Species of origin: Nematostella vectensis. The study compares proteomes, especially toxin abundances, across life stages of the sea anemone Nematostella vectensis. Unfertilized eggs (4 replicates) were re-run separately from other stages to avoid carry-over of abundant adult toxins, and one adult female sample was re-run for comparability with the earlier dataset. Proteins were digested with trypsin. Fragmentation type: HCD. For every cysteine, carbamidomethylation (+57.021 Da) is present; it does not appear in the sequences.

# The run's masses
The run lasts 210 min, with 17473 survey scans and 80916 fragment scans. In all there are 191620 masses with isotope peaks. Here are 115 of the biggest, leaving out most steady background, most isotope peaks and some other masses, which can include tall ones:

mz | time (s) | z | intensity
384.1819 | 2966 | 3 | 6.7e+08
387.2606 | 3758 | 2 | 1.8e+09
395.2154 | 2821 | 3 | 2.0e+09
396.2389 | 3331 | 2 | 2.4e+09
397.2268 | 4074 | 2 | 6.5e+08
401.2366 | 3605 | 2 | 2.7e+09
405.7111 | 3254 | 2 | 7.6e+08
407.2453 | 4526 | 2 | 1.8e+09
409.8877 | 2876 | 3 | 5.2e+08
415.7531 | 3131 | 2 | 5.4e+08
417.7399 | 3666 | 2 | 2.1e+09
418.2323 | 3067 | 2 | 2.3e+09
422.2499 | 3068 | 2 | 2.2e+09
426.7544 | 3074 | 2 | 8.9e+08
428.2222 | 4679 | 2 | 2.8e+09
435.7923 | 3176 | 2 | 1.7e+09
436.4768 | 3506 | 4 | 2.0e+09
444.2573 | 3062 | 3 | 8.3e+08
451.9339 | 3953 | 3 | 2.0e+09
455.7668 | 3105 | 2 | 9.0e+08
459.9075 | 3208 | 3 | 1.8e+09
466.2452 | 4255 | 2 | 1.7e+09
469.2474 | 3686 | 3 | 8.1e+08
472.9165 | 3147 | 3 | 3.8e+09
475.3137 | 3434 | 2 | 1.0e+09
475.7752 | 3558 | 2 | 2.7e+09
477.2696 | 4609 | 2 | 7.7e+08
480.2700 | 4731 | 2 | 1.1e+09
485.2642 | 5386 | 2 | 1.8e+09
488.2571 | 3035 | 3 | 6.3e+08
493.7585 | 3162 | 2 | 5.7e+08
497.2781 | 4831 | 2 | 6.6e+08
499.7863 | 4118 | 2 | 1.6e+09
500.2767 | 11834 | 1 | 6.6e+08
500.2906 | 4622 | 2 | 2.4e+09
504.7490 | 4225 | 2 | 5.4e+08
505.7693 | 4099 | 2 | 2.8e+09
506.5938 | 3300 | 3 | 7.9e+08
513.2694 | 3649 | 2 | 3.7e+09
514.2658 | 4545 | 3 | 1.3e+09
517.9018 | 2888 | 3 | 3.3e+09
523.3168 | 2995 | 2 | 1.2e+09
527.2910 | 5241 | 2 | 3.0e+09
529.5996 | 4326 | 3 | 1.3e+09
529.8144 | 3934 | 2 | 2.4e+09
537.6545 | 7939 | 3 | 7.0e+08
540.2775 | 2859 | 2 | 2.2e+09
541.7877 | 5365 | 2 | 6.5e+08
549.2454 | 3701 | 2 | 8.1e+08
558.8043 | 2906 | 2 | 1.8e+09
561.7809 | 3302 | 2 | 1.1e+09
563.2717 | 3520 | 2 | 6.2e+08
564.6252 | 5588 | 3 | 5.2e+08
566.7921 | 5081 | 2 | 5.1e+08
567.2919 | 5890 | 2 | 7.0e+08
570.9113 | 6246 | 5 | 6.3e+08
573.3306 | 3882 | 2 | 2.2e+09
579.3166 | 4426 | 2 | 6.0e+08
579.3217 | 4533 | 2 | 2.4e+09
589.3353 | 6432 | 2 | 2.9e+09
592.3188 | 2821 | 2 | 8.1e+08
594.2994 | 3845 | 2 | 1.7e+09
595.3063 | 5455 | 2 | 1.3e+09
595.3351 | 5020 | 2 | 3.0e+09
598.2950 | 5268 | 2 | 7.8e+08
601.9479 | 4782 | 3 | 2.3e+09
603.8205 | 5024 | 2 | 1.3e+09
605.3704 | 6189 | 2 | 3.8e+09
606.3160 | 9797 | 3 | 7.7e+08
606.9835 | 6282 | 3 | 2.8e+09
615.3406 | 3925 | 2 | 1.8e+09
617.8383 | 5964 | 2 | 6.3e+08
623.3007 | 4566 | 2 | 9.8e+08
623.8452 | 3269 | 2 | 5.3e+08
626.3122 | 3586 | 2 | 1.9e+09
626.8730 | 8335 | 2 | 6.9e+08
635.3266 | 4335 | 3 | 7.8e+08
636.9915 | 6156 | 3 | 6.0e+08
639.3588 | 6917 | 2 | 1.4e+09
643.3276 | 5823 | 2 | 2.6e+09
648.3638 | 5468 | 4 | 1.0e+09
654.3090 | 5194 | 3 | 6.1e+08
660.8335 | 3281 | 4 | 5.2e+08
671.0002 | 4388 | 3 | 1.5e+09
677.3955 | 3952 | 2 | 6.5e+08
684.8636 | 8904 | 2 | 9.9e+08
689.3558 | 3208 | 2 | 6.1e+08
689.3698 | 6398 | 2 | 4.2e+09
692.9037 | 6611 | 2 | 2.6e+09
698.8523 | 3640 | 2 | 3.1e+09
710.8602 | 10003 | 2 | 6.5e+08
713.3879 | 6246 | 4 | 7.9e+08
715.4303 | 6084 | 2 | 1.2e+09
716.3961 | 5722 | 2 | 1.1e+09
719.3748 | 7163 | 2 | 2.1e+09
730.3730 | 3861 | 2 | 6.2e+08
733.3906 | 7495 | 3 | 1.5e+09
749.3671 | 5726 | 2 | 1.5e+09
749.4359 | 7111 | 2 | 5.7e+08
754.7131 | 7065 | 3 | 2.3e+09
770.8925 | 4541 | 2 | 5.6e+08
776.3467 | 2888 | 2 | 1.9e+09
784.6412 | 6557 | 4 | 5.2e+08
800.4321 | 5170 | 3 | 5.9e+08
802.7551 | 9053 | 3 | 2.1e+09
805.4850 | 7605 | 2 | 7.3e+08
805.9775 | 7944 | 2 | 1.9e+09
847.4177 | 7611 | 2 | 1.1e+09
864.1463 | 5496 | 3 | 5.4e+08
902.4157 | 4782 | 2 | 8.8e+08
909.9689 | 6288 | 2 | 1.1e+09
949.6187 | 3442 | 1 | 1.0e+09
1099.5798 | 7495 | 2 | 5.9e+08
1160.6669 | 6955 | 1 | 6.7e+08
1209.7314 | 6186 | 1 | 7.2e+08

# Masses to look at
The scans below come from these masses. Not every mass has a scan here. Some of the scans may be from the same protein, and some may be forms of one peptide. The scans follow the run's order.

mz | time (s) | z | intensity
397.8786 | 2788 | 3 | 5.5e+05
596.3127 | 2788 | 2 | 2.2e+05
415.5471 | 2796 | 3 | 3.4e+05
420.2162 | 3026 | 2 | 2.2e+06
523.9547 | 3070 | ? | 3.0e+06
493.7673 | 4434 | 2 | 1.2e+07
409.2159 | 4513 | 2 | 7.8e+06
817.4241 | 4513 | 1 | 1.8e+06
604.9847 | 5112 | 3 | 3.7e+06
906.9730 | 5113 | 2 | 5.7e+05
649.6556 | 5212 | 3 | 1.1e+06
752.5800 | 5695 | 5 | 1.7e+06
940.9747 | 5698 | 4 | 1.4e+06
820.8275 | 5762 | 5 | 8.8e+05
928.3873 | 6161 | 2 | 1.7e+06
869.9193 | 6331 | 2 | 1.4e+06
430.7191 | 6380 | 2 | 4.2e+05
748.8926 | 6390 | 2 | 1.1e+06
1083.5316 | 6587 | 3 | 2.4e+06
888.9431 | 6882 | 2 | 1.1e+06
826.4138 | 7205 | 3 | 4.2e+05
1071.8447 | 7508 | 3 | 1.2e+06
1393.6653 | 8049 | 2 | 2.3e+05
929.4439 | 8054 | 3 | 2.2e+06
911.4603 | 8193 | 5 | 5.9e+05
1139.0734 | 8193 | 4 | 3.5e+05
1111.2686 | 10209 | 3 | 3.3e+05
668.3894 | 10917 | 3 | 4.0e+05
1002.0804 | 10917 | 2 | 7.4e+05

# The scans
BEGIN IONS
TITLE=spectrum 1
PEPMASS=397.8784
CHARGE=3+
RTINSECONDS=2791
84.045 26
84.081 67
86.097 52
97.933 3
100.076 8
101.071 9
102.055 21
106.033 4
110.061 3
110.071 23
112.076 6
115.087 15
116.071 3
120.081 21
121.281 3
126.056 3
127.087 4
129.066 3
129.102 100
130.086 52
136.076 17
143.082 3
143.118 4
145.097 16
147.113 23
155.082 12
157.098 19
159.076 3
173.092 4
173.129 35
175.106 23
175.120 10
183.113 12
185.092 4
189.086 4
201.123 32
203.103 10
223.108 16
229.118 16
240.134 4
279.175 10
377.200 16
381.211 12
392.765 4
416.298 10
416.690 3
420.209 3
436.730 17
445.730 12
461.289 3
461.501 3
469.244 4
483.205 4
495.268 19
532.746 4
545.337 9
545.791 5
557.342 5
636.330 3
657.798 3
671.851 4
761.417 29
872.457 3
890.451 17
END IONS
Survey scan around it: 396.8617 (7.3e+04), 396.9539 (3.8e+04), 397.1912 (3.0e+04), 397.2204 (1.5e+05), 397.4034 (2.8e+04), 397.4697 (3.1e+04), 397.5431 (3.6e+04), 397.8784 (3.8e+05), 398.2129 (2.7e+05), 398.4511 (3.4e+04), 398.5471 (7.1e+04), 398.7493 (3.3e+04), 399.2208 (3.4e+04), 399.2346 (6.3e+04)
Proposed sequence: TTVESEELRK
Confidence in the match: firm, 99%
Not ruled out: none
Marked peaks:
ion	m/z
y1-H2O	129.102
immonium K-NH3	84.081
immonium L/I	86.097
y1-NH3	130.086
y6	761.417
immonium E-H2O	84.045
a2	175.106
y1	147.113
immonium E	102.055
y8++	495.268
y7-H2O++	436.730
y7	890.451
y7++	445.730
y6++	381.211
b2	203.103
y3	416.298
y4	545.337
y9++	545.791
b2-H2O	185.092
y7-H2O	872.457

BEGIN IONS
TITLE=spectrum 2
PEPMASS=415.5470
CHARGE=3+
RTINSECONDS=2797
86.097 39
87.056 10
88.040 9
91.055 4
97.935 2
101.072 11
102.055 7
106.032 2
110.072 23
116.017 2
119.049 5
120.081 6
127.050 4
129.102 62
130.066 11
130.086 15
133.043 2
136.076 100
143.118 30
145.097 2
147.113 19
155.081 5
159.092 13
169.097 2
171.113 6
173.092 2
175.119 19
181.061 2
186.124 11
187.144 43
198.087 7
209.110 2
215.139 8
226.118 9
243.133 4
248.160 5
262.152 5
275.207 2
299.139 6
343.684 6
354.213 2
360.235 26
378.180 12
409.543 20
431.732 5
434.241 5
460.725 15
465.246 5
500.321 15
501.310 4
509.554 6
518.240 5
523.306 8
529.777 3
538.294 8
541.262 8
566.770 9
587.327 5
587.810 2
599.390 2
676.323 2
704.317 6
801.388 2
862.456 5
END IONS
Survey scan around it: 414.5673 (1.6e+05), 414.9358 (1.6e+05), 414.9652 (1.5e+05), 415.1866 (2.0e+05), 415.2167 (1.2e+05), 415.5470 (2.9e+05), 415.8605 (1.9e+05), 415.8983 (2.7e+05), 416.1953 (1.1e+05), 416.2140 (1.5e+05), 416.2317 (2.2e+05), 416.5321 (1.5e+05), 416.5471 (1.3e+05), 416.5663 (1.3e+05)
Proposed sequence: ESVKDYYGKR
Confidence in the match: firm, 99%
Not ruled out: none
Marked peaks:
ion	m/z
immonium Y	136.076
y3	360.235
parent-H2O+++	409.543
y1	175.119
immonium D	88.040
b5-H2O	541.262
a1	102.055
b6-H2O	704.317
y5++	343.684
y4++	262.152
y7++	465.246
y6	801.388

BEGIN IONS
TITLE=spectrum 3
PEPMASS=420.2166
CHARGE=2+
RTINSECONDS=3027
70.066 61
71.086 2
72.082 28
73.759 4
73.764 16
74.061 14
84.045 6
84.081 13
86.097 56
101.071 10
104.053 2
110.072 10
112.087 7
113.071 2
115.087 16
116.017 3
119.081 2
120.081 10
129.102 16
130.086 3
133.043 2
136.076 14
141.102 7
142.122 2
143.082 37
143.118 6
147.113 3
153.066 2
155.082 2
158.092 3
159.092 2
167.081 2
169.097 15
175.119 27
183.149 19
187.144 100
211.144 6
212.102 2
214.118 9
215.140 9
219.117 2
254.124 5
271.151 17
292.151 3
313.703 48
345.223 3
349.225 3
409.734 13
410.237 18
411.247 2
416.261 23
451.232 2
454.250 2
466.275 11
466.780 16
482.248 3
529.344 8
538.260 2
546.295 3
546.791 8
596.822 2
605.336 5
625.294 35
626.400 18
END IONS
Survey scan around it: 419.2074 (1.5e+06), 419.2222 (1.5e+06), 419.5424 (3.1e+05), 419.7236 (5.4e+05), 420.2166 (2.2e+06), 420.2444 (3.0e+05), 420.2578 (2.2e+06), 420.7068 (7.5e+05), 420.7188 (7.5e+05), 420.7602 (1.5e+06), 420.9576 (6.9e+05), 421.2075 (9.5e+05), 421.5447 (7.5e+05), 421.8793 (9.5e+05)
Proposed sequence: TISSFER
Confidence in the match: good, 90%
Not ruled out: none
Marked peaks:
ion	m/z
a2	187.144
immonium L/I	86.097
y5	625.294
y1	175.119
a1	74.061
immonium F	120.081
b2	215.140
immonium R-NH3	112.087
immonium E-H2O	84.045
y1-NH3	158.092
y3	451.232
y4	538.260

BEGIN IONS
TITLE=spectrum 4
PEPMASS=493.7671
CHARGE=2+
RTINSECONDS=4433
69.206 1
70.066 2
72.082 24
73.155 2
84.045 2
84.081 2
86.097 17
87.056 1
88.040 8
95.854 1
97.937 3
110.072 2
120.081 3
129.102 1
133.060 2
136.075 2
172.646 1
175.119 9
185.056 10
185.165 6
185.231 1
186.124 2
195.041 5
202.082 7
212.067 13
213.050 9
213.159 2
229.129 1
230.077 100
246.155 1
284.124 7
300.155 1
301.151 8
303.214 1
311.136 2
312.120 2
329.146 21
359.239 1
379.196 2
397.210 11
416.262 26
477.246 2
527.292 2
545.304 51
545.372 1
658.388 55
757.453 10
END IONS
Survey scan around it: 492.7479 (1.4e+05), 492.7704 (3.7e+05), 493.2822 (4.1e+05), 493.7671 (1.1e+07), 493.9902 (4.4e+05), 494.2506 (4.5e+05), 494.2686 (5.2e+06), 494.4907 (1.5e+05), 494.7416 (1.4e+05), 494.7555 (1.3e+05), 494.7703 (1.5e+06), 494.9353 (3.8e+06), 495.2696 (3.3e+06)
Proposed sequence: DNVIEGLAR
Confidence in the match: firm, 99%
Not ruled out: none
Marked peaks:
ion	m/z
b2	230.077
y6	658.388
y5	545.304
y4	416.262
immonium V	72.082
b3	329.146
immonium L/I	86.097
b2-H2O	212.067
y7	757.453
y1	175.119
b2-NH3	213.050
a3	301.151
a1	88.040
a2	202.082
internal VI-CO	185.165
y5-H2O	527.292
internal VI	213.159
b3-NH3	312.120
b3-H2O	311.136
immonium E-H2O	84.045
y3	359.239
internal IEG	300.155
y2-NH3	229.129
immonium N	87.056
y2	246.155

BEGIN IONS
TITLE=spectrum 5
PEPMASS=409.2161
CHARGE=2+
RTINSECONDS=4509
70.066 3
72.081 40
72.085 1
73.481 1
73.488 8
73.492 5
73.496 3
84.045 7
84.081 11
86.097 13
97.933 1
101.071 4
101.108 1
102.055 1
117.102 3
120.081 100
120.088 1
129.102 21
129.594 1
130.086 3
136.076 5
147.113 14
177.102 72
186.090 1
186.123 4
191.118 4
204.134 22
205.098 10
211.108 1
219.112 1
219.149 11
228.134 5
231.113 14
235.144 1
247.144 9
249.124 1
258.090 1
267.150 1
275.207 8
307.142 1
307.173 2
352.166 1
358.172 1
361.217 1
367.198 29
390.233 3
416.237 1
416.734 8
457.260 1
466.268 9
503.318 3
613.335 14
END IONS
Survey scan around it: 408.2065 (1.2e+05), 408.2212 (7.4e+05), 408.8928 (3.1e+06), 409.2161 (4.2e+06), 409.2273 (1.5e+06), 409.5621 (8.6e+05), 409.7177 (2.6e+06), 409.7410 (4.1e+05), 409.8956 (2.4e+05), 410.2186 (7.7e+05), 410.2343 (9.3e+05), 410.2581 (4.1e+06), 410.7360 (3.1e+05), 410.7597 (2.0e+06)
Proposed sequence: GFFVYGK
Confidence in the match: firm, 98%
Not ruled out: none
Marked peaks:
ion	m/z
immonium F	120.081
a2	177.102
immonium V	72.081
y3	367.198
y2	204.134
y1-H2O	129.102
y5	613.335
y1	147.113
immonium K-NH3	84.081
internal FV-CO	219.149
b2	205.098
internal FV	247.144
y4	466.268
immonium Y	136.076
y2-H2O	186.123
y1-NH3	130.086
y5++	307.173
b3	352.166
immonium K	101.108

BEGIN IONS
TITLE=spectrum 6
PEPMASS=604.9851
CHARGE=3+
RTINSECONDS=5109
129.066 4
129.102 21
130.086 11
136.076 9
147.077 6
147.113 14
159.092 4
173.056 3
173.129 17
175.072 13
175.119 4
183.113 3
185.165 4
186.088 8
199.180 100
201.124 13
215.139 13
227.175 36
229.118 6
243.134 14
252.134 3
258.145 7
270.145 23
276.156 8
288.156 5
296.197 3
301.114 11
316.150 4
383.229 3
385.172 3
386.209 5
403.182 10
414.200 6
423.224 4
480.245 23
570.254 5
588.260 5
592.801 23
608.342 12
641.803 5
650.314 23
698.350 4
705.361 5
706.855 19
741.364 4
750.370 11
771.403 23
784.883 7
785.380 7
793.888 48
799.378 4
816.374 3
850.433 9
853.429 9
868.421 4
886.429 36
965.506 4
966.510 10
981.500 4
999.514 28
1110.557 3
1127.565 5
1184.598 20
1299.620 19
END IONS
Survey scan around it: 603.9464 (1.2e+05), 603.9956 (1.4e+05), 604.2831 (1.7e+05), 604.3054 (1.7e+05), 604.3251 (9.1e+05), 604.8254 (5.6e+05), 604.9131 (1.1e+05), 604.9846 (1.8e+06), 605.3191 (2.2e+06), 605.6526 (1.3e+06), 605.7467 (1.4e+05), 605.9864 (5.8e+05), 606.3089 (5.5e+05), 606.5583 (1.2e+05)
Proposed sequence: ILSSLDGQIDYKGFEK
Confidence in the match: firm, 99%
Not ruled out: none
Marked peaks:
ion	m/z
a2	199.180
y14++	793.888
y7	886.429
b2	227.175
y8	999.514
y4	480.245
y10++	592.801
y6	771.403
internal LSS-H2O	270.145
y11++	650.314
y1-H2O	129.102
y10	1184.598
y12++	706.855
y11	1299.620
internal LS-CO	173.129
y1	147.113
internal SS	175.072
internal LS	201.124
y5	608.342
y13++	750.370
y1-NH3	130.086
internal DGQ	301.114
internal SSLD	403.182
immonium Y	136.076
y15++	850.433
y2	276.156
internal GQ	186.088
y14-NH3++	785.380
y2-H2O	258.145
y14-H2O++	784.883
internal SS-CO	147.077
internal LD	229.118
internal LDGQ	414.200
y6++	386.209
y9	1127.565
y11-NH3++	641.803
internal LSS	288.156
internal SLD	316.150
y7-H2O	868.421
y13-H2O++	741.364
y8-H2O	981.500
y3	423.224
internal DG	173.056
internal LS-H2O	183.113
b4-H2O	383.229
b3-H2O	296.197

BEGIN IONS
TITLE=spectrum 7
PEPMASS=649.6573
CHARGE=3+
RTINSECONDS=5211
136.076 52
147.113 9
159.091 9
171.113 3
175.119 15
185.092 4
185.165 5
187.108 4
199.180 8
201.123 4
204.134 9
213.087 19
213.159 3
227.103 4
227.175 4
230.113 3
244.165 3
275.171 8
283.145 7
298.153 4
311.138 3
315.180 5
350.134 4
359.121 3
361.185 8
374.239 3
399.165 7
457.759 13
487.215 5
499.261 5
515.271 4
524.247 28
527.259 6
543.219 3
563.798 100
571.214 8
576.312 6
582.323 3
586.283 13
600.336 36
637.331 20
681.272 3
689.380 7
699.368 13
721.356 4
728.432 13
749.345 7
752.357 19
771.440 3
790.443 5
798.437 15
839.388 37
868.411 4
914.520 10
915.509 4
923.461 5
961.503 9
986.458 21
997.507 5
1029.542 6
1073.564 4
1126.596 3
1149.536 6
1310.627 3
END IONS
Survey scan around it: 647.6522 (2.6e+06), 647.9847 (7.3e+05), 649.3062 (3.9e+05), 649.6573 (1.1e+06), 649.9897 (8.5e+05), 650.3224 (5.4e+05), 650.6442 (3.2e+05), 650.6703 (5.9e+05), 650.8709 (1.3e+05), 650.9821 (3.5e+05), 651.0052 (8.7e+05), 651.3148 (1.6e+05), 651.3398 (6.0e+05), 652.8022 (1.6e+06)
Proposed sequence: VLKDGGEVYFSDIYADR
Confidence in the match: firm, 99%
Not ruled out: none
Marked peaks:
ion	m/z
immonium Y	136.076
y7	839.388
y4	524.247
y8	986.458
y5	637.331
y6	752.357
b8	798.437
y1	175.119
b7	699.368
b9	961.503
y3	361.185
a2	185.165
internal FSD	350.134
b2	213.159
b12	1310.627
internal DGGE	359.121

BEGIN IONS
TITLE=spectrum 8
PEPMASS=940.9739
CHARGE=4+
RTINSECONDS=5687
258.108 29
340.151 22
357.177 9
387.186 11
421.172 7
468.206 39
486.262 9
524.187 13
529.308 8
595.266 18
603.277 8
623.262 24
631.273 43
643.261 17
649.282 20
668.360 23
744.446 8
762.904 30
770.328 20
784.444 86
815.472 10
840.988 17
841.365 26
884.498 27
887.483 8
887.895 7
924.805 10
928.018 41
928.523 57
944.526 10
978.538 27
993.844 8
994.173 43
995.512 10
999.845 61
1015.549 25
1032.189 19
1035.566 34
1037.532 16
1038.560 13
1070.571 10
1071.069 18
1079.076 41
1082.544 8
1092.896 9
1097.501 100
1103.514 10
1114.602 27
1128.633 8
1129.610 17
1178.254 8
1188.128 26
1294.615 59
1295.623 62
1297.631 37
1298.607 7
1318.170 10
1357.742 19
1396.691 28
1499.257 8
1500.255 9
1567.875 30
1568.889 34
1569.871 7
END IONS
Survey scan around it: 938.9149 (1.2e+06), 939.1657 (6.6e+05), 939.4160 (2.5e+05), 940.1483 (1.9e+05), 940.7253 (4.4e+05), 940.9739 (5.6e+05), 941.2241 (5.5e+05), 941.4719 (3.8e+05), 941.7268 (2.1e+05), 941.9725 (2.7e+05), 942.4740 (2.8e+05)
Proposed sequence: EVEQYIPEHCVFASNTSSLPITQIAEASKRPEK as its M+2 isotope
Confidence in the match: firm, 99%
Not ruled out: none
Marked peaks:
ion	m/z
y14++	784.444
y27+++	999.845
y17++ isotope	928.523
b5-H2O	631.273
y17++	928.018
y20++	1079.076
b4-H2O	468.206
y14 isotope	1568.889
y19++	1035.566
y14	1567.875
internal EQ	258.108
y18++	978.538
y16++	884.498
y21++	1114.602
y22++	1188.128
y9	1015.549
internal PEHCV	623.262
b3-H2O	340.151
internal PEHCVF	770.328
b5	649.282
y12	1357.742
y20-NH3++ isotope	1071.069
y15++	840.988
y28+++	1037.532
y7	815.472
y20-NH3++	1070.571
y8	944.526
internal VEQ	357.177
y6	744.446
y4	529.308
y10	1128.633
y27++	1499.257
internal EQY	421.172

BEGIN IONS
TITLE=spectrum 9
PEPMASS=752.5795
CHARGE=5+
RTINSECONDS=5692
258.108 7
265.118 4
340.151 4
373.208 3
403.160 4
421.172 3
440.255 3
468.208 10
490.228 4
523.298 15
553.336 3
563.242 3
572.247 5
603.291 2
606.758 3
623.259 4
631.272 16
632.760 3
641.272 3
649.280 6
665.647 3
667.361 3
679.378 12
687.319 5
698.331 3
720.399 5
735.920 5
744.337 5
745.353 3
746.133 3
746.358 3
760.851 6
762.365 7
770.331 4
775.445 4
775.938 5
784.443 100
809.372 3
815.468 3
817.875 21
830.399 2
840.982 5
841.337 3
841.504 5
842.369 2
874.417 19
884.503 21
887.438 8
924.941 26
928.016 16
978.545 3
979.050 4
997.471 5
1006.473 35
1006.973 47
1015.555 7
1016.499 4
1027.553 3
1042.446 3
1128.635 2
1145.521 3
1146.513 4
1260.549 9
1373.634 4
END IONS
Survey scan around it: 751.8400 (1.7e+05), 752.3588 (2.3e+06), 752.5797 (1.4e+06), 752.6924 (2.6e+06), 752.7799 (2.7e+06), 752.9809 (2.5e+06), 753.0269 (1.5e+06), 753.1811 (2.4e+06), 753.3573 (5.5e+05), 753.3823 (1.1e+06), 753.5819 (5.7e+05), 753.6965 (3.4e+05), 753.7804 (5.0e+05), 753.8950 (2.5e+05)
Proposed sequence: EVEQYIPEHCVFASNTSSLPITQIAEASKRPEK
Confidence in the match: good, 90%
Not ruled out: none
Marked peaks:
ion	m/z
y14++	784.443
y16++	884.503
y17++	928.016
b5-H2O	631.272
y14+++	523.298
y12++	679.378
b4-H2O	468.208
internal EQ	258.108
b6	762.365
y9	1015.555
b5	649.280
y14-NH3++	775.938
y15++	840.982
y13++	735.920
internal PEHCV	623.259
b3-H2O	340.151
y18++ isotope	979.050
y14-H2O++	775.445
internal PEHCVF	770.331
internal EQY-H2O	403.160
internal EQY	421.172
y18++	978.545
internal PITQI	553.336
y3	373.208
y7	815.468
y10	1128.635

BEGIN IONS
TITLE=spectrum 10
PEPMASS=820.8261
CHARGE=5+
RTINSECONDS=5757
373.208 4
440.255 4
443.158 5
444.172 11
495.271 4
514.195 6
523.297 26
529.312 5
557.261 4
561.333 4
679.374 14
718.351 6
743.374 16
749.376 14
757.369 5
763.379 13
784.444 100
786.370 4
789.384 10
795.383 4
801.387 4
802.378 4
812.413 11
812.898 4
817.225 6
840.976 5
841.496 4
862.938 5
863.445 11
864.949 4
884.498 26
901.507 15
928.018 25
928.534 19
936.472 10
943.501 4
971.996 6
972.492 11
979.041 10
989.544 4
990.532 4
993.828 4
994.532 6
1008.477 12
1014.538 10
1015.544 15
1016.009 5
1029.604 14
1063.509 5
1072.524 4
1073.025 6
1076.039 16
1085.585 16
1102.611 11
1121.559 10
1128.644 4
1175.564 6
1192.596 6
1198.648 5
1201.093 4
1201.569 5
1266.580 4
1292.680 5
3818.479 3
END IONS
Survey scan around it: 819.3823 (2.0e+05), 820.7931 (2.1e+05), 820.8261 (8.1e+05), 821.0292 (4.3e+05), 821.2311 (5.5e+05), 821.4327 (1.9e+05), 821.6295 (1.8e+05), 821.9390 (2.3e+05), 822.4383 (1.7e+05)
Against scan 9, the neutral mass is about 341.23 Da heavier. Recurring here: that scan's y9, y10, y12++, y14++, y14+++, y15++, y16++ and y17++.
Proposed sequence: VIKEVEQYIPEHCVFASN[+0.9840]TSSLPITQIAEASKRPEK
Confidence in the match: tentative, 60%
Not ruled out: VIKEVEQYIPEHCVFASNTSSLPITQIAEASKRPEK as its M+1 isotope [speculative, 25%]
Either deamidation, or the instrument picked a heavier isotope.
Marked peaks for the first candidate:
ion	m/z
y14++	784.444
y16++	884.498
y14+++	523.297
y17++	928.018
b9-NH3	1085.585
y9	1015.544
y12++	679.374
b19+++	749.376
b9	1102.611
b8-NH3	972.492
b15++	936.472
parent-H2O^5	817.225
b16++	971.996
b18++	1073.025
b21-H2O++	1201.569
b14++	862.938
y4	529.312
y15++	840.976
b8	989.544
y10	1128.644
b8++	495.271
y3	373.208

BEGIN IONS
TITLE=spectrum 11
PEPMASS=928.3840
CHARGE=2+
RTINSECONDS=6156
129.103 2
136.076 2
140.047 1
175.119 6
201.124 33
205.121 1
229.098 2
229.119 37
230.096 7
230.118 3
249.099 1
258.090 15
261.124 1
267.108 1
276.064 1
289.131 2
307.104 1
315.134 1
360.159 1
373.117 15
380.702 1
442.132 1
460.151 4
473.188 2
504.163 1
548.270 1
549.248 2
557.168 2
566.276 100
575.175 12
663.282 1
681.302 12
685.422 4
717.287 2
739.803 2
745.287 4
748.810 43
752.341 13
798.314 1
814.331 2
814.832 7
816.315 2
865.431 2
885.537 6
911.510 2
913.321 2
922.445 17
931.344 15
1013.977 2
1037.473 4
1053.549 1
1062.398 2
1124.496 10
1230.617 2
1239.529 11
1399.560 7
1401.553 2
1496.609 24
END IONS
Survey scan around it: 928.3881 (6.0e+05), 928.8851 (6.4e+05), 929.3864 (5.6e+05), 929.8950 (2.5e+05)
Proposed sequence: DLMPCDSDGLADPYMR
Confidence in the match: firm, 99%
Not ruled out: none
Marked peaks:
ion	m/z
y4	566.276
y13++	748.810
b2	229.119
a2	201.124
y13	1496.609
y8	922.445
internal PC	258.090
internal PCD	373.117
y6	752.341
y5	681.302
internal PCDSD	575.175
y11	1239.529
y10	1124.496
y12	1399.560
internal PC-CO	230.096
y1	175.119
internal PCDS	460.151
y9	1037.473
y7	865.431
y13-H2O++	739.803
immonium Y	136.076
y2-NH3	289.131
y14++	814.331
y4-NH3	549.248
b3	360.159
internal PY	261.124
internal CD	276.064

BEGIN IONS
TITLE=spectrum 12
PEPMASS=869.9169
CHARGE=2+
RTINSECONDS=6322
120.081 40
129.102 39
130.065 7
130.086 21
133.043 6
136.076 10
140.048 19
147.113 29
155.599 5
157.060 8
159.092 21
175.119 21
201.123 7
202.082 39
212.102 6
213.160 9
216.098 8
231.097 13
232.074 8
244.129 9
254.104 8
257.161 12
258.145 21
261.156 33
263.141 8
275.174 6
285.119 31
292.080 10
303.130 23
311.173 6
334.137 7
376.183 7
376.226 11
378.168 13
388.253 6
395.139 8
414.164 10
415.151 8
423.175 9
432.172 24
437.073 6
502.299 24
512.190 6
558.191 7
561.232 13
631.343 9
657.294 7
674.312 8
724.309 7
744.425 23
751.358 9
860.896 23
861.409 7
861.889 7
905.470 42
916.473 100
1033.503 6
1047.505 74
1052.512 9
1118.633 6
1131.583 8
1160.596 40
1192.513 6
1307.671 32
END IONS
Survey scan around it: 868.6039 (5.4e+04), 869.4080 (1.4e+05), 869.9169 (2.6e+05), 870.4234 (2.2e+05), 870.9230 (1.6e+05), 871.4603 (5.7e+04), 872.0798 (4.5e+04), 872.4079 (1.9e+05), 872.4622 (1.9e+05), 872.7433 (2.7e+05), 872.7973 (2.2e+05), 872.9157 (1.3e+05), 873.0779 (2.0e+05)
Proposed sequence: SNTEFLMGDIENLQK
Confidence in the match: firm, 99%
Not ruled out: none
Marked peaks:
ion	m/z
y8	916.473
y9	1047.505
immonium F	120.081
y10	1160.596
b2	202.082
y1-H2O	129.102
y11	1307.671
b3-H2O	285.119
y1	147.113
y4	502.299
b4	432.172
b3	303.130
y6	744.425
y2-NH3	258.145
y1-NH3	130.086
internal TE	231.097
internal TEF	378.168
b5-H2O	561.232
y2-H2O	257.161
b4-H2O	414.164
y5	631.343
b6-H2O	674.312
internal NT	216.098
b4-NH3	415.151
parent-NH3++	861.409
y2	275.174
y3	388.253

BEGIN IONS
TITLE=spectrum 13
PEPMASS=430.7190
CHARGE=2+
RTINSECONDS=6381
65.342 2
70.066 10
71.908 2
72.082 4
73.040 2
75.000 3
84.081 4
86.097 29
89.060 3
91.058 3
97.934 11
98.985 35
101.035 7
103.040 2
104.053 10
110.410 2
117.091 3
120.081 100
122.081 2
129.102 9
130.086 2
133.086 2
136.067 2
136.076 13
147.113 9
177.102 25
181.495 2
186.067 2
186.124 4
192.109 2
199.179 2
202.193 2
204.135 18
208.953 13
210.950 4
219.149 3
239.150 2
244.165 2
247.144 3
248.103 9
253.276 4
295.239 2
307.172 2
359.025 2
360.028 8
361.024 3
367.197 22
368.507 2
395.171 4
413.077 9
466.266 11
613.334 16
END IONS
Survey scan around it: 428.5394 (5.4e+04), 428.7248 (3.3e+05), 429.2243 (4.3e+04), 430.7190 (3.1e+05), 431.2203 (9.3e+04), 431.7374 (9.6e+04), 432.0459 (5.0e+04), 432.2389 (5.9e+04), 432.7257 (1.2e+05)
Compared with scan 5, the neutral mass is about 43.01 Da heavier. Recurring here: scan 5's y1, y2, y3, y4, y5 and y5++. Moved by the same mass: scan 5's b2 to 248.103, b3 to 395.171.
Proposed sequence: [+43.0058]-GFFVYGK
Confidence in the match: good, 85%
Not ruled out: something else [speculative, 15%]
Marked peaks:
ion	m/z
immonium F	120.081
y3	367.197
y2	204.135
y5	613.334
immonium Y	136.076
y4	466.266
y1	147.113
y1-H2O	129.102
b2	248.103
b1	101.035
immonium K-NH3	84.081
immonium V	72.082
b3	395.171
y2-H2O	186.124
internal FV-CO	219.149
internal FV	247.144
y1-NH3	130.086
a1	73.040
y5++	307.172

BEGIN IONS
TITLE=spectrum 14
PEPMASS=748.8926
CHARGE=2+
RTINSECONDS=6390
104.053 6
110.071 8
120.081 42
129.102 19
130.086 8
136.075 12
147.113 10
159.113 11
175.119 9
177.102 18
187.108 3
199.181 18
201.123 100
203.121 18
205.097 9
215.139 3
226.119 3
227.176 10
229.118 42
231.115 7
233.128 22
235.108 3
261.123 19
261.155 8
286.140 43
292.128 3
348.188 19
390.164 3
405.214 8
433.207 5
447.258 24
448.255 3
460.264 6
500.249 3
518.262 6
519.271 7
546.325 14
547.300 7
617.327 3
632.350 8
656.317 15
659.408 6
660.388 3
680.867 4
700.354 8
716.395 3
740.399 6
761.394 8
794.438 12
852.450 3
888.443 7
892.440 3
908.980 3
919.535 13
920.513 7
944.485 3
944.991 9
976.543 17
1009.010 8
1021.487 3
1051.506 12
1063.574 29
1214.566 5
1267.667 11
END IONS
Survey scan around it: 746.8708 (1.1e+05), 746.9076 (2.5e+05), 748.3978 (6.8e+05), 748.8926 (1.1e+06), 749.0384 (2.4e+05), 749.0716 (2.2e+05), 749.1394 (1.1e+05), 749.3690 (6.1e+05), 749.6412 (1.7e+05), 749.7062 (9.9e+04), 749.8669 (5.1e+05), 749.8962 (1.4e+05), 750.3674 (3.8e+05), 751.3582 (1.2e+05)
Proposed sequence: DIGFSGPYLVVSNK as its M+1 isotope
Confidence in the match: firm, 99%
Not ruled out: none
Marked peaks:
ion	m/z
a2	201.123
b3	286.140
immonium F	120.081
b2	229.118
y10	1063.574
y4	447.258
internal PY-CO	233.128
y1-H2O	129.102
y3	348.188
internal PY	261.123
internal GF-CO	177.102
y9	976.543
y5	546.325
immonium Y	136.075
internal VS-CO	159.113
y12	1267.667
y1	147.113
internal GF	205.097
y1-NH3	130.086
a4	405.214
y2	261.155
y8++	460.264
y6	659.408
b4	433.207
internal FS	235.108
internal VS	187.108
internal GFS	292.128

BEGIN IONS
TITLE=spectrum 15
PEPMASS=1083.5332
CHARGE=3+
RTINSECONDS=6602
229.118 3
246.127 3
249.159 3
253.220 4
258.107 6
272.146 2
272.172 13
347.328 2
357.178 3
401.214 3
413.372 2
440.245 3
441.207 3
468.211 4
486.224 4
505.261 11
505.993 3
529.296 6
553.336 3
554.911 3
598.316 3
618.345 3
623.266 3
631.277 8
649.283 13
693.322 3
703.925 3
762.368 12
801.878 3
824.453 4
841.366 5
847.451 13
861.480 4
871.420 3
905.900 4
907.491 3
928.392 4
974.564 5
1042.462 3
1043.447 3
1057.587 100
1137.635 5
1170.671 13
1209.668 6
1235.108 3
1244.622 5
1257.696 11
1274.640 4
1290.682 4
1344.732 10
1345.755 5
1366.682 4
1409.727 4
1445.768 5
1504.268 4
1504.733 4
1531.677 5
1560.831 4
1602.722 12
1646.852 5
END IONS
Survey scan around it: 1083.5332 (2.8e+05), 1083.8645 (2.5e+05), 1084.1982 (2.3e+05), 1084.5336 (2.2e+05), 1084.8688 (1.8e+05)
Compared with scan 9, this peptide measures about 510.28 Da lighter. Recurring here: scan 9's b5 and b6. Moved by the same mass, divided by the ion's charge: that scan's y9 to 505.261 (y5 here), y10 to 618.345 (y6 here), y14++ to 529.296 (y10++ here).
Proposed sequence: EVEQYIPEHCVFASNTSSLPITQIAEASK
Confidence in the match: firm, 99%
Not ruled out: none
Marked peaks:
ion	m/z
y10	1057.587
b5	649.283
y8	847.451
y11	1170.671
b6	762.368
b13	1602.722
y5	505.261
y12	1257.696
y13	1344.732
b5-H2O	631.277
y10++	529.296
internal EQ	258.107
y14	1445.768
b12	1531.677
y16	1646.852
b4	486.224
b4-H2O	468.211
internal PITQI	553.336
b2	229.118
y23-H2O++	1235.108
y6	618.345
internal VEQ	357.178

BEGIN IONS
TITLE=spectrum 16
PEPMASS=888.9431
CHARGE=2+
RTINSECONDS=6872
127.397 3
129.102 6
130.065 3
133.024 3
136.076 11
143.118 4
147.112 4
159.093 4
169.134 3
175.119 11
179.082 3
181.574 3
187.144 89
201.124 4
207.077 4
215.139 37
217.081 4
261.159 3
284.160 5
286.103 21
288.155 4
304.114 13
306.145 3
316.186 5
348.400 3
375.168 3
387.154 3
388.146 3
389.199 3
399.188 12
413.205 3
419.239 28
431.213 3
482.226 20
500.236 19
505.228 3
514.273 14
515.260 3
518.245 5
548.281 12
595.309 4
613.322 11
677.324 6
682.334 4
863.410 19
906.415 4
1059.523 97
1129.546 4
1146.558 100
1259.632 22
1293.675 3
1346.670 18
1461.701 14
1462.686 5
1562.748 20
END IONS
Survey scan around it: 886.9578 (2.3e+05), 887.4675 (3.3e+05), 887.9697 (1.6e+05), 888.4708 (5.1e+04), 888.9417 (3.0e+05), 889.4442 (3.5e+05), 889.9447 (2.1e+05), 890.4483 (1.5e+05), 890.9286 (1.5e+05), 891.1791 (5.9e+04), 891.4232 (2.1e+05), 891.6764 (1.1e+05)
Proposed sequence: TITDSISPVWEEPFR
Confidence in the match: firm, 99%
Not ruled out: none
Marked peaks:
ion	m/z
y9	1146.558
y8	1059.523
a2	187.144
b2	215.139
y3	419.239
y10	1259.632
internal TDS-H2O	286.103
y13	1562.748
b5-H2O	500.236
y6	863.410
y11	1346.670
y12	1461.701
internal TDS	304.114
y4	548.281
b6-H2O	613.322
y1	175.119
y5	677.324
b3	316.186
internal SPV	284.160
b5	518.245
internal SIS	288.155
internal TD	217.081
internal SI	201.124
immonium W	159.093
b4-H2O	413.205
b4	431.213

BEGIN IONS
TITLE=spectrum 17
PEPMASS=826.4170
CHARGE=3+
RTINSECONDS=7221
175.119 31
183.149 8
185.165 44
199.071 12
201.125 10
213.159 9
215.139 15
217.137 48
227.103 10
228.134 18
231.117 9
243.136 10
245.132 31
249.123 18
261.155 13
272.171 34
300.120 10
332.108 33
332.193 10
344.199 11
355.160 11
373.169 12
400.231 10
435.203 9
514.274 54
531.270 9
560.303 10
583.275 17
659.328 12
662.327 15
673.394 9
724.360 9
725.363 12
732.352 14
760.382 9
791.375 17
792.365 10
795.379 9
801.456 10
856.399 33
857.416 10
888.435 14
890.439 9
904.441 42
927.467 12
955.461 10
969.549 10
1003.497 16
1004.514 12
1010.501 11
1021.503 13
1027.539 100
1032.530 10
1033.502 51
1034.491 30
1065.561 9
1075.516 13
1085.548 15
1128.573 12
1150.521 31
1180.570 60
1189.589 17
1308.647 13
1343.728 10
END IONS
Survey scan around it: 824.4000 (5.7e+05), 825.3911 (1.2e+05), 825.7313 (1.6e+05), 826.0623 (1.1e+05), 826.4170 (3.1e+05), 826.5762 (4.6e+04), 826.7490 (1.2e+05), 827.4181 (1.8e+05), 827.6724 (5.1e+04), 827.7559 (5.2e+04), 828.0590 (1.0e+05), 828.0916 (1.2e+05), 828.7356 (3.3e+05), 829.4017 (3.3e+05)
Proposed sequence: LVGEEGFITGVDMTPEQLDIANK as its M+1 isotope
Confidence in the match: good, 90%
Not ruled out: none
Marked peaks:
ion	m/z
y9	1027.539
y9++	514.274
a2	185.165
internal PEQLD	583.275
b10	1003.497
b7	732.352
y2	261.155
internal TGVD	373.169
internal PEQ	355.160
y3	332.193
y5	560.303
y6	673.394
b2	213.159

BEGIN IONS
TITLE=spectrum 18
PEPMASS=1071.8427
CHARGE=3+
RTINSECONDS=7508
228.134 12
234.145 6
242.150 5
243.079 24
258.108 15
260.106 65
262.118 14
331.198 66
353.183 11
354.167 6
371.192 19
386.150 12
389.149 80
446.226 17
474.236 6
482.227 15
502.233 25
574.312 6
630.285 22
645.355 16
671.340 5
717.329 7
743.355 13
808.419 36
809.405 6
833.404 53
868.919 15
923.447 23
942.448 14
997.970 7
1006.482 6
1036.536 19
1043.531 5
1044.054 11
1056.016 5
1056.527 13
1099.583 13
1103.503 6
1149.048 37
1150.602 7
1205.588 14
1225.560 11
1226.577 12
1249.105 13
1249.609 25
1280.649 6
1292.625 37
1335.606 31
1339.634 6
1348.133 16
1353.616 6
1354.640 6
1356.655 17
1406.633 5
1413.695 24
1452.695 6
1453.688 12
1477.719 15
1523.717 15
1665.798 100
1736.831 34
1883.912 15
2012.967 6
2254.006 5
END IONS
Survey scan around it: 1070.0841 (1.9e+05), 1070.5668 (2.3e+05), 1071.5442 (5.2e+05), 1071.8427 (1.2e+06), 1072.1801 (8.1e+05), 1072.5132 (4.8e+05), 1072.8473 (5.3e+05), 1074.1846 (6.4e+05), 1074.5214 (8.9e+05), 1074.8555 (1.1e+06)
Proposed sequence: MQELQSSIGEVQFAPCQMLLDYAKDPSK
Confidence in the match: firm, 99%
Not ruled out: none
Marked peaks:
ion	m/z
y14	1665.798
b3	389.149
y3	331.198
b2	260.106
y14++	833.404
y23++	1292.625
y20++	1149.048
y7	808.419
y15	1736.831
y22++ isotope	1249.609
b4	502.233
b2-NH3	243.079
y8	923.447
b5	630.285
y9	1036.536
internal QEL	371.192
y24++	1356.655
y4	446.226
y24-NH3++	1348.133
y6	645.355
y15++	868.919
y16	1883.912
internal QE	258.108
y16++	942.448
y21++	1205.588
y22++	1249.105
internal PCQMLL	743.355
y18++ isotope	1056.527
internal VQ	228.134
internal PCQ	386.150
internal QEL-H2O	353.183
y17-NH3++	997.970
b6	717.329
b10	1103.503
y11	1280.649
a4	474.236
y2	234.145
y17++	1006.482
internal LQ	242.150
y18++	1056.016

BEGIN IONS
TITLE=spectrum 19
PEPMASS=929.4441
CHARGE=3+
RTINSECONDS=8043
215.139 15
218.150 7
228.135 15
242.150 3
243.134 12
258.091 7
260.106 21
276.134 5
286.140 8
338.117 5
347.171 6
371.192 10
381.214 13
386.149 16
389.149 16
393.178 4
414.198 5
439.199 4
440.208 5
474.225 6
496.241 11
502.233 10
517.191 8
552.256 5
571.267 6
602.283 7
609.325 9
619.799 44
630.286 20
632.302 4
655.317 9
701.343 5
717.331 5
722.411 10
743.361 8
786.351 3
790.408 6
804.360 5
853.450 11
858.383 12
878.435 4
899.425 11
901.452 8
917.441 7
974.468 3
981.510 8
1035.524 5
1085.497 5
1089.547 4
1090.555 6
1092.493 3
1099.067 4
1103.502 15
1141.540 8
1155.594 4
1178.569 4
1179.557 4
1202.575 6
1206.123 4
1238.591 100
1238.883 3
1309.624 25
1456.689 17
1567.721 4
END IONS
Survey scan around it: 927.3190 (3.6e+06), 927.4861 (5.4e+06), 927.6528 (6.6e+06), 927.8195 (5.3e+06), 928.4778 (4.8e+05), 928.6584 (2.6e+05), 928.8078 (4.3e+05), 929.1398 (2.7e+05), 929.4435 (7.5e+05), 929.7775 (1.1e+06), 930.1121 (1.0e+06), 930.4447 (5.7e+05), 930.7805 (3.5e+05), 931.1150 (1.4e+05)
Relative to scan 18, the neutral mass is about 427.20 Da lighter. Shared peaks include scan 18's b2, b3, b4, b5, b6 and b10. Moved by the same mass, divided by the ion's charge: that scan's y7 to 381.214 (y3 here), y8 to 496.241 (y4 here), y11 to 853.450 (y7 here), y14 to 1238.591 (y10 here), y14++ to 619.799 (y10++ here).
Proposed sequence: MQELQSSIGEVQFAPCQMLLDYAK
Confidence in the match: firm, 99%
Not ruled out: none
Marked peaks:
ion	m/z
y10	1238.591
y10++	619.799
y11	1309.624
b2	260.106
b5	630.286
y12	1456.689
b3	389.149
internal PCQ	386.149
internal VQ	228.135
internal EL-CO	215.139
b10	1103.502
y3	381.214
internal EL	243.134
b8-H2O	899.425
y4	496.241
y7	853.450
internal QEL	371.192
b4	502.233
y6	722.411
y5	609.325
y11++	655.317
internal GEV	286.140
y8	981.510
internal PCQM	517.191
internal PCQMLL	743.361
y9	1141.540
b8	917.441
internal PC	258.091
y2	218.150
y9++	571.267
internal QFA	347.171
b11	1202.575
internal QF	276.134
b6	717.331
b10-H2O	1085.497
b7	804.360
internal GEVQ	414.198
y13-NH3	1567.721
internal LQ	242.150
b7-H2O	786.351
b9	974.468

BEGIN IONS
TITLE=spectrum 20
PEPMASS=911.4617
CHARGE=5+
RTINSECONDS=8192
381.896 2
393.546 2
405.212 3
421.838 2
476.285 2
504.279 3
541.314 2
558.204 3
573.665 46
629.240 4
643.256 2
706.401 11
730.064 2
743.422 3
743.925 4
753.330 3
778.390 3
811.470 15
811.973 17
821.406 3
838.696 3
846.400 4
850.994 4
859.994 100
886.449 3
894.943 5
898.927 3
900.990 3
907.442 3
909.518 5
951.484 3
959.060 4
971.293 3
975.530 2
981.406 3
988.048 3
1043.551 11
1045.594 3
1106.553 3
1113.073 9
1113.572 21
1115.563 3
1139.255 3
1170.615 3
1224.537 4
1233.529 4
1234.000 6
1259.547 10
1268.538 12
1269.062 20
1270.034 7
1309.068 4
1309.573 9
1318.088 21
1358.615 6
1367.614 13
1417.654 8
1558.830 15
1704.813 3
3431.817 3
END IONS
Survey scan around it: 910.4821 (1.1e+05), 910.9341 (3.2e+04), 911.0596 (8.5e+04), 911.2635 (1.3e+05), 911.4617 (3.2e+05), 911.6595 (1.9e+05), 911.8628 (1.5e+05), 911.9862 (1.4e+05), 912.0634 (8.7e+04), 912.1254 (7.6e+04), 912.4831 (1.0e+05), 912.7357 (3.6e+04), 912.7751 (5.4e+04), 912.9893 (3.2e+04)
Proposed sequence: EYDDFEWLYHCLVTHNNIDAVVVPPLPARPLVTATAAESK as its M+2 isotope
Confidence in the match: tentative, 60%
Not ruled out: something else [tentative, 40%]
Marked peaks:
ion	m/z
y17++	859.994
y17+++	573.665
b21++	1318.088
y16++ isotope	811.973
y16++	811.470
b22++	1367.614
b20++	1268.538
y14++	706.401
b20-H2O++	1259.547
b21-NH3++	1309.573
b22-H2O++	1358.615
y18++	909.518
y19++	959.060
b19-NH3++	1224.537
b21-H2O++	1309.068
y17-H2O++	850.994
parent-H2O^5	907.442
y8	778.390
y16+++	541.314
internal PPLPA	476.285

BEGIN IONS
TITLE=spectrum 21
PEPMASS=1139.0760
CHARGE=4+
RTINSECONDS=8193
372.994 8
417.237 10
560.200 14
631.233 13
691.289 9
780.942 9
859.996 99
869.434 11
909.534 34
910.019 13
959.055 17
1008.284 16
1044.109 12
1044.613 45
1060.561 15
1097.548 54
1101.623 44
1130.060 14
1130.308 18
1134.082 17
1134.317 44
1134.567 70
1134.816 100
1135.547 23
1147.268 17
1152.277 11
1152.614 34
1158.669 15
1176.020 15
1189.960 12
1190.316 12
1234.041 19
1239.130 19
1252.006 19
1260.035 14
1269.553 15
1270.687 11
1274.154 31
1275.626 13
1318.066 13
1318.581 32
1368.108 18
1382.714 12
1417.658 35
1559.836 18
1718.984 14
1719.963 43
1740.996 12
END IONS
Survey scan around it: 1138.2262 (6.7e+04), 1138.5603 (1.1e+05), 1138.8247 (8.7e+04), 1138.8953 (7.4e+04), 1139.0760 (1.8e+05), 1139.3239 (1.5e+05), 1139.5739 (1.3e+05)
Proposed sequence: EYDDFEWLYHCLVTHNNIDAVVVPPLPARPLVTATAAESK as its M+2 isotope
Confidence in the match: tentative, 45%
Not ruled out: EYDDFEWLYHCLVTHN[+0.9840]NIDAVVVPPLPARPLVTATAAESK as its M+1 isotope [speculative, 10%]; EYDDFEWLYHCLVTHNN[+0.9840]IDAVVVPPLPARPLVTATAAESK as its M+1 isotope [speculative, 5%]; something else [tentative, 40%]
Either deamidation, or the instrument picked a heavier isotope.
Marked peaks for the first candidate:
ion	m/z
parent-NH3++++ 2nd isotope	1134.816
y17++	859.996
parent-NH3++++ isotope	1134.567
y21++ isotope	1044.613
y22++	1101.623
parent-NH3++++	1134.317
y18++	909.534
parent-H2O++++	1134.082
y19++	959.055
b20-NH3++	1260.035
y17	1718.984
b21++	1318.066
y21++	1044.109

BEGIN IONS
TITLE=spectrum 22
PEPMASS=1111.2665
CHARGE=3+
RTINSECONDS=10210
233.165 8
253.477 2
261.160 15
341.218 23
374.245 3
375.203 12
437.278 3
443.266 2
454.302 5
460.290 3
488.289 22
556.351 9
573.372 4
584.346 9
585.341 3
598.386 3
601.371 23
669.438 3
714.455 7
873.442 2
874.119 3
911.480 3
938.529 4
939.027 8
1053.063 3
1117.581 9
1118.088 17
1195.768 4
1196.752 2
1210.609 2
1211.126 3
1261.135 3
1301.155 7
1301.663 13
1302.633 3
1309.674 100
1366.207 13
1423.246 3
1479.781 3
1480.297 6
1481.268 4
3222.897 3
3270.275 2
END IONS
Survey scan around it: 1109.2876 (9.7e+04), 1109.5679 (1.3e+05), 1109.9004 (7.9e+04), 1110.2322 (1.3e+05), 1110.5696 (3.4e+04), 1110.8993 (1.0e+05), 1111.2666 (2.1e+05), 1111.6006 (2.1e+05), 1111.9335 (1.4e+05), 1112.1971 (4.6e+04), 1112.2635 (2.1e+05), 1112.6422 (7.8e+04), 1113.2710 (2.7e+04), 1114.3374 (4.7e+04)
Proposed sequence: IFINLLPTADENDVMYTADIIRPILLAMR
Confidence in the match: good, 90%
Not ruled out: none
Marked peaks:
ion	m/z
y23++	1309.674
b5	601.371
internal INL	341.218
b4	488.289
y19++ isotope	1118.088
b2	261.160
y23-NH3++ isotope	1301.663
y24++	1366.207
internal FIN	375.203
b5-NH3	584.346
y19++	1117.581
a2	233.165
y23-NH3++	1301.155
b6	714.455
internal INLL	454.302
a5	573.372
y16++	938.529
y10	1195.768
y18++	1053.063
y22++	1261.135
y26++	1479.781
y10++	598.386
b3	374.245
a4	460.290
y21++	1210.609

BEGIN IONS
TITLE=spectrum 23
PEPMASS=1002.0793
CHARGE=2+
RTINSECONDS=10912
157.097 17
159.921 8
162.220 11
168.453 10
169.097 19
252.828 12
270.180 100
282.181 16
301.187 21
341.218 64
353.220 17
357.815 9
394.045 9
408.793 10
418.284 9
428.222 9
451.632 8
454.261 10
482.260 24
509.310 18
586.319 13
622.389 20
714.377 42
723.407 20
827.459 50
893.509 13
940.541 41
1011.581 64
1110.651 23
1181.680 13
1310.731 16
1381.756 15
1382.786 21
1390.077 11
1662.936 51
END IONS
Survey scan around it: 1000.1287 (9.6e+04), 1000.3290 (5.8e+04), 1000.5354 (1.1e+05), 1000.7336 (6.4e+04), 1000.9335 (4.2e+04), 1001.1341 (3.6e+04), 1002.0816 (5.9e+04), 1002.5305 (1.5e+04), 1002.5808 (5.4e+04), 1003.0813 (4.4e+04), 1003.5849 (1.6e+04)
Proposed sequence: [+43.0058]-ILAPALAEAVALLQEGVGPK
Confidence in the match: good, 90%
Not ruled out: none
Marked peaks:
ion	m/z
b2	270.180
y10	1011.581
b3	341.218
y17	1662.936
y8	827.459
y7	714.377
y9	940.541
internal PALAE	482.260
y11	1110.651
y3	301.187
b6	622.389
internal AP	169.097
b5	509.310
internal LAPA	353.220
b1	157.097
y13	1310.731
internal LAP	282.181
y14	1381.756
y6	586.319
y12	1181.680
b9	893.509

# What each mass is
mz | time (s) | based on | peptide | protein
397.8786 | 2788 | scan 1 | TTVESEELRK | Arsenite methyltransferase (A7RZM6)
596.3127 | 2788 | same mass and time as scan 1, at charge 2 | TTVESEELRK | Arsenite methyltransferase (A7RZM6)
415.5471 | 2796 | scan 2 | ESVKDYYGKR | Arsenite methyltransferase (A7RZM6)
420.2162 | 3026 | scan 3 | TISSFER | Enoyl-CoA hydratase (A7T5A3)
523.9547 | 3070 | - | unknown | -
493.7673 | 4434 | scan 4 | DNVIEGLAR | Enoyl-CoA hydratase (A7T5A3)
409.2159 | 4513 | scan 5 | GFFVYGK | Enoyl-CoA hydratase (A7T5A3)
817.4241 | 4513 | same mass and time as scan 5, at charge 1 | GFFVYGK | Enoyl-CoA hydratase (A7T5A3)
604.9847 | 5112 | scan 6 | ILSSLDGQIDYKGFEK | Enoyl-CoA hydratase (A7T5A3)
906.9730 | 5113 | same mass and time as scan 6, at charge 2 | ILSSLDGQIDYKGFEK | Enoyl-CoA hydratase (A7T5A3)
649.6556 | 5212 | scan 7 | VLKDGGEVYFSDIYADR | Arsenite methyltransferase (A7RZM6)
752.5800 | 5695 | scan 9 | EVEQYIPEHCVFASNTSSLPITQIAEASKRPEK | Enoyl-CoA hydratase (A7T5A3)
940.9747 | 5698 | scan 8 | EVEQYIPEHCVFASNTSSLPITQIAEASKRPEK as its M+2 isotope | Enoyl-CoA hydratase (A7T5A3)
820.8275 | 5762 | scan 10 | VIKEVEQYIPEHCVFASN[+0.9840]TSSLPITQIAEASKRPEK (uncertain) | Enoyl-CoA hydratase (A7T5A3)
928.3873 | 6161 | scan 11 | DLMPCDSDGLADPYMR | Uncharacterized protein (A7STM9)
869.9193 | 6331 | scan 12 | SNTEFLMGDIENLQK | Arsenite methyltransferase (A7RZM6)
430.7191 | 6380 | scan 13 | [+43.0058]-GFFVYGK | Enoyl-CoA hydratase (A7T5A3)
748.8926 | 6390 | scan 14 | DIGFSGPYLVVSNK as its M+1 isotope | Arsenite methyltransferase (A7RZM6)
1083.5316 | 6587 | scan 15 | EVEQYIPEHCVFASNTSSLPITQIAEASK | Enoyl-CoA hydratase (A7T5A3)
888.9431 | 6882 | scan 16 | TITDSISPVWEEPFR | Uncharacterized protein (A7STM9)
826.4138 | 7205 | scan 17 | LVGEEGFITGVDMTPEQLDIANK as its M+1 isotope | Arsenite methyltransferase (A7RZM6)
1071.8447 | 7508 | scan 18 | MQELQSSIGEVQFAPCQMLLDYAKDPSK | Enoyl-CoA hydratase (A7T5A3)
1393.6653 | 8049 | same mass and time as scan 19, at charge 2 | MQELQSSIGEVQFAPCQMLLDYAK | Enoyl-CoA hydratase (A7T5A3)
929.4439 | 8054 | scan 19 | MQELQSSIGEVQFAPCQMLLDYAK | Enoyl-CoA hydratase (A7T5A3)
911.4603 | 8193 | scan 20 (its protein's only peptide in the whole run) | EYDDFEWLYHCLVTHNNIDAVVVPPLPARPLVTATAAESK as its M+2 isotope (uncertain) | PX domain-containing protein (A7SS20), if the peptide is right (rests on one peptide)
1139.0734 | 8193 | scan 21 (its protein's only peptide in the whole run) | EYDDFEWLYHCLVTHNNIDAVVVPPLPARPLVTATAAESK as its M+2 isotope (only a guess) | PX domain-containing protein (A7SS20), if the peptide is right (rests on one peptide)
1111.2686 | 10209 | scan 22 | IFINLLPTADENDVMYTADIIRPILLAMR | Serine/threonine kinase-like domain-containing protein STKLD1 (A7RZ36)
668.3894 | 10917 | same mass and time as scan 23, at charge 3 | [+43.0058]-ILAPALAEAVALLQEGVGPK | Enoyl-CoA hydratase (A7T5A3)
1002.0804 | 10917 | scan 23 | [+43.0058]-ILAPALAEAVALLQEGVGPK | Enoyl-CoA hydratase (A7T5A3)

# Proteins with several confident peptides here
- Scans 1, 2, 7, 12, 14 and 17: 6 peptides of Arsenite methyltransferase (NEMVEDRAFT_v1g98842, A7RZM6). These scans cover residues 5-14, 88-110, 124-138, 171-187 and 219-242 of its 367 residues.
- Scans 3, 4, 5, 6, 8, 9, 10, 13, 15, 18, 19 and 23: 10 peptides of Enoyl-CoA hydratase (NEMVEDRAFT_v1g195800, A7T5A3). These scans cover residues 35-43, 60-66, 69-84, 102-137, 194-213, 279-285 and 374-401 of its 406 residues.
- Scans 11 and 16: 2 peptides of Uncharacterized protein (NEMVEDRAFT_v1g247335, A7STM9). These scans cover residues 500-514 and 656-671 of its 762 residues.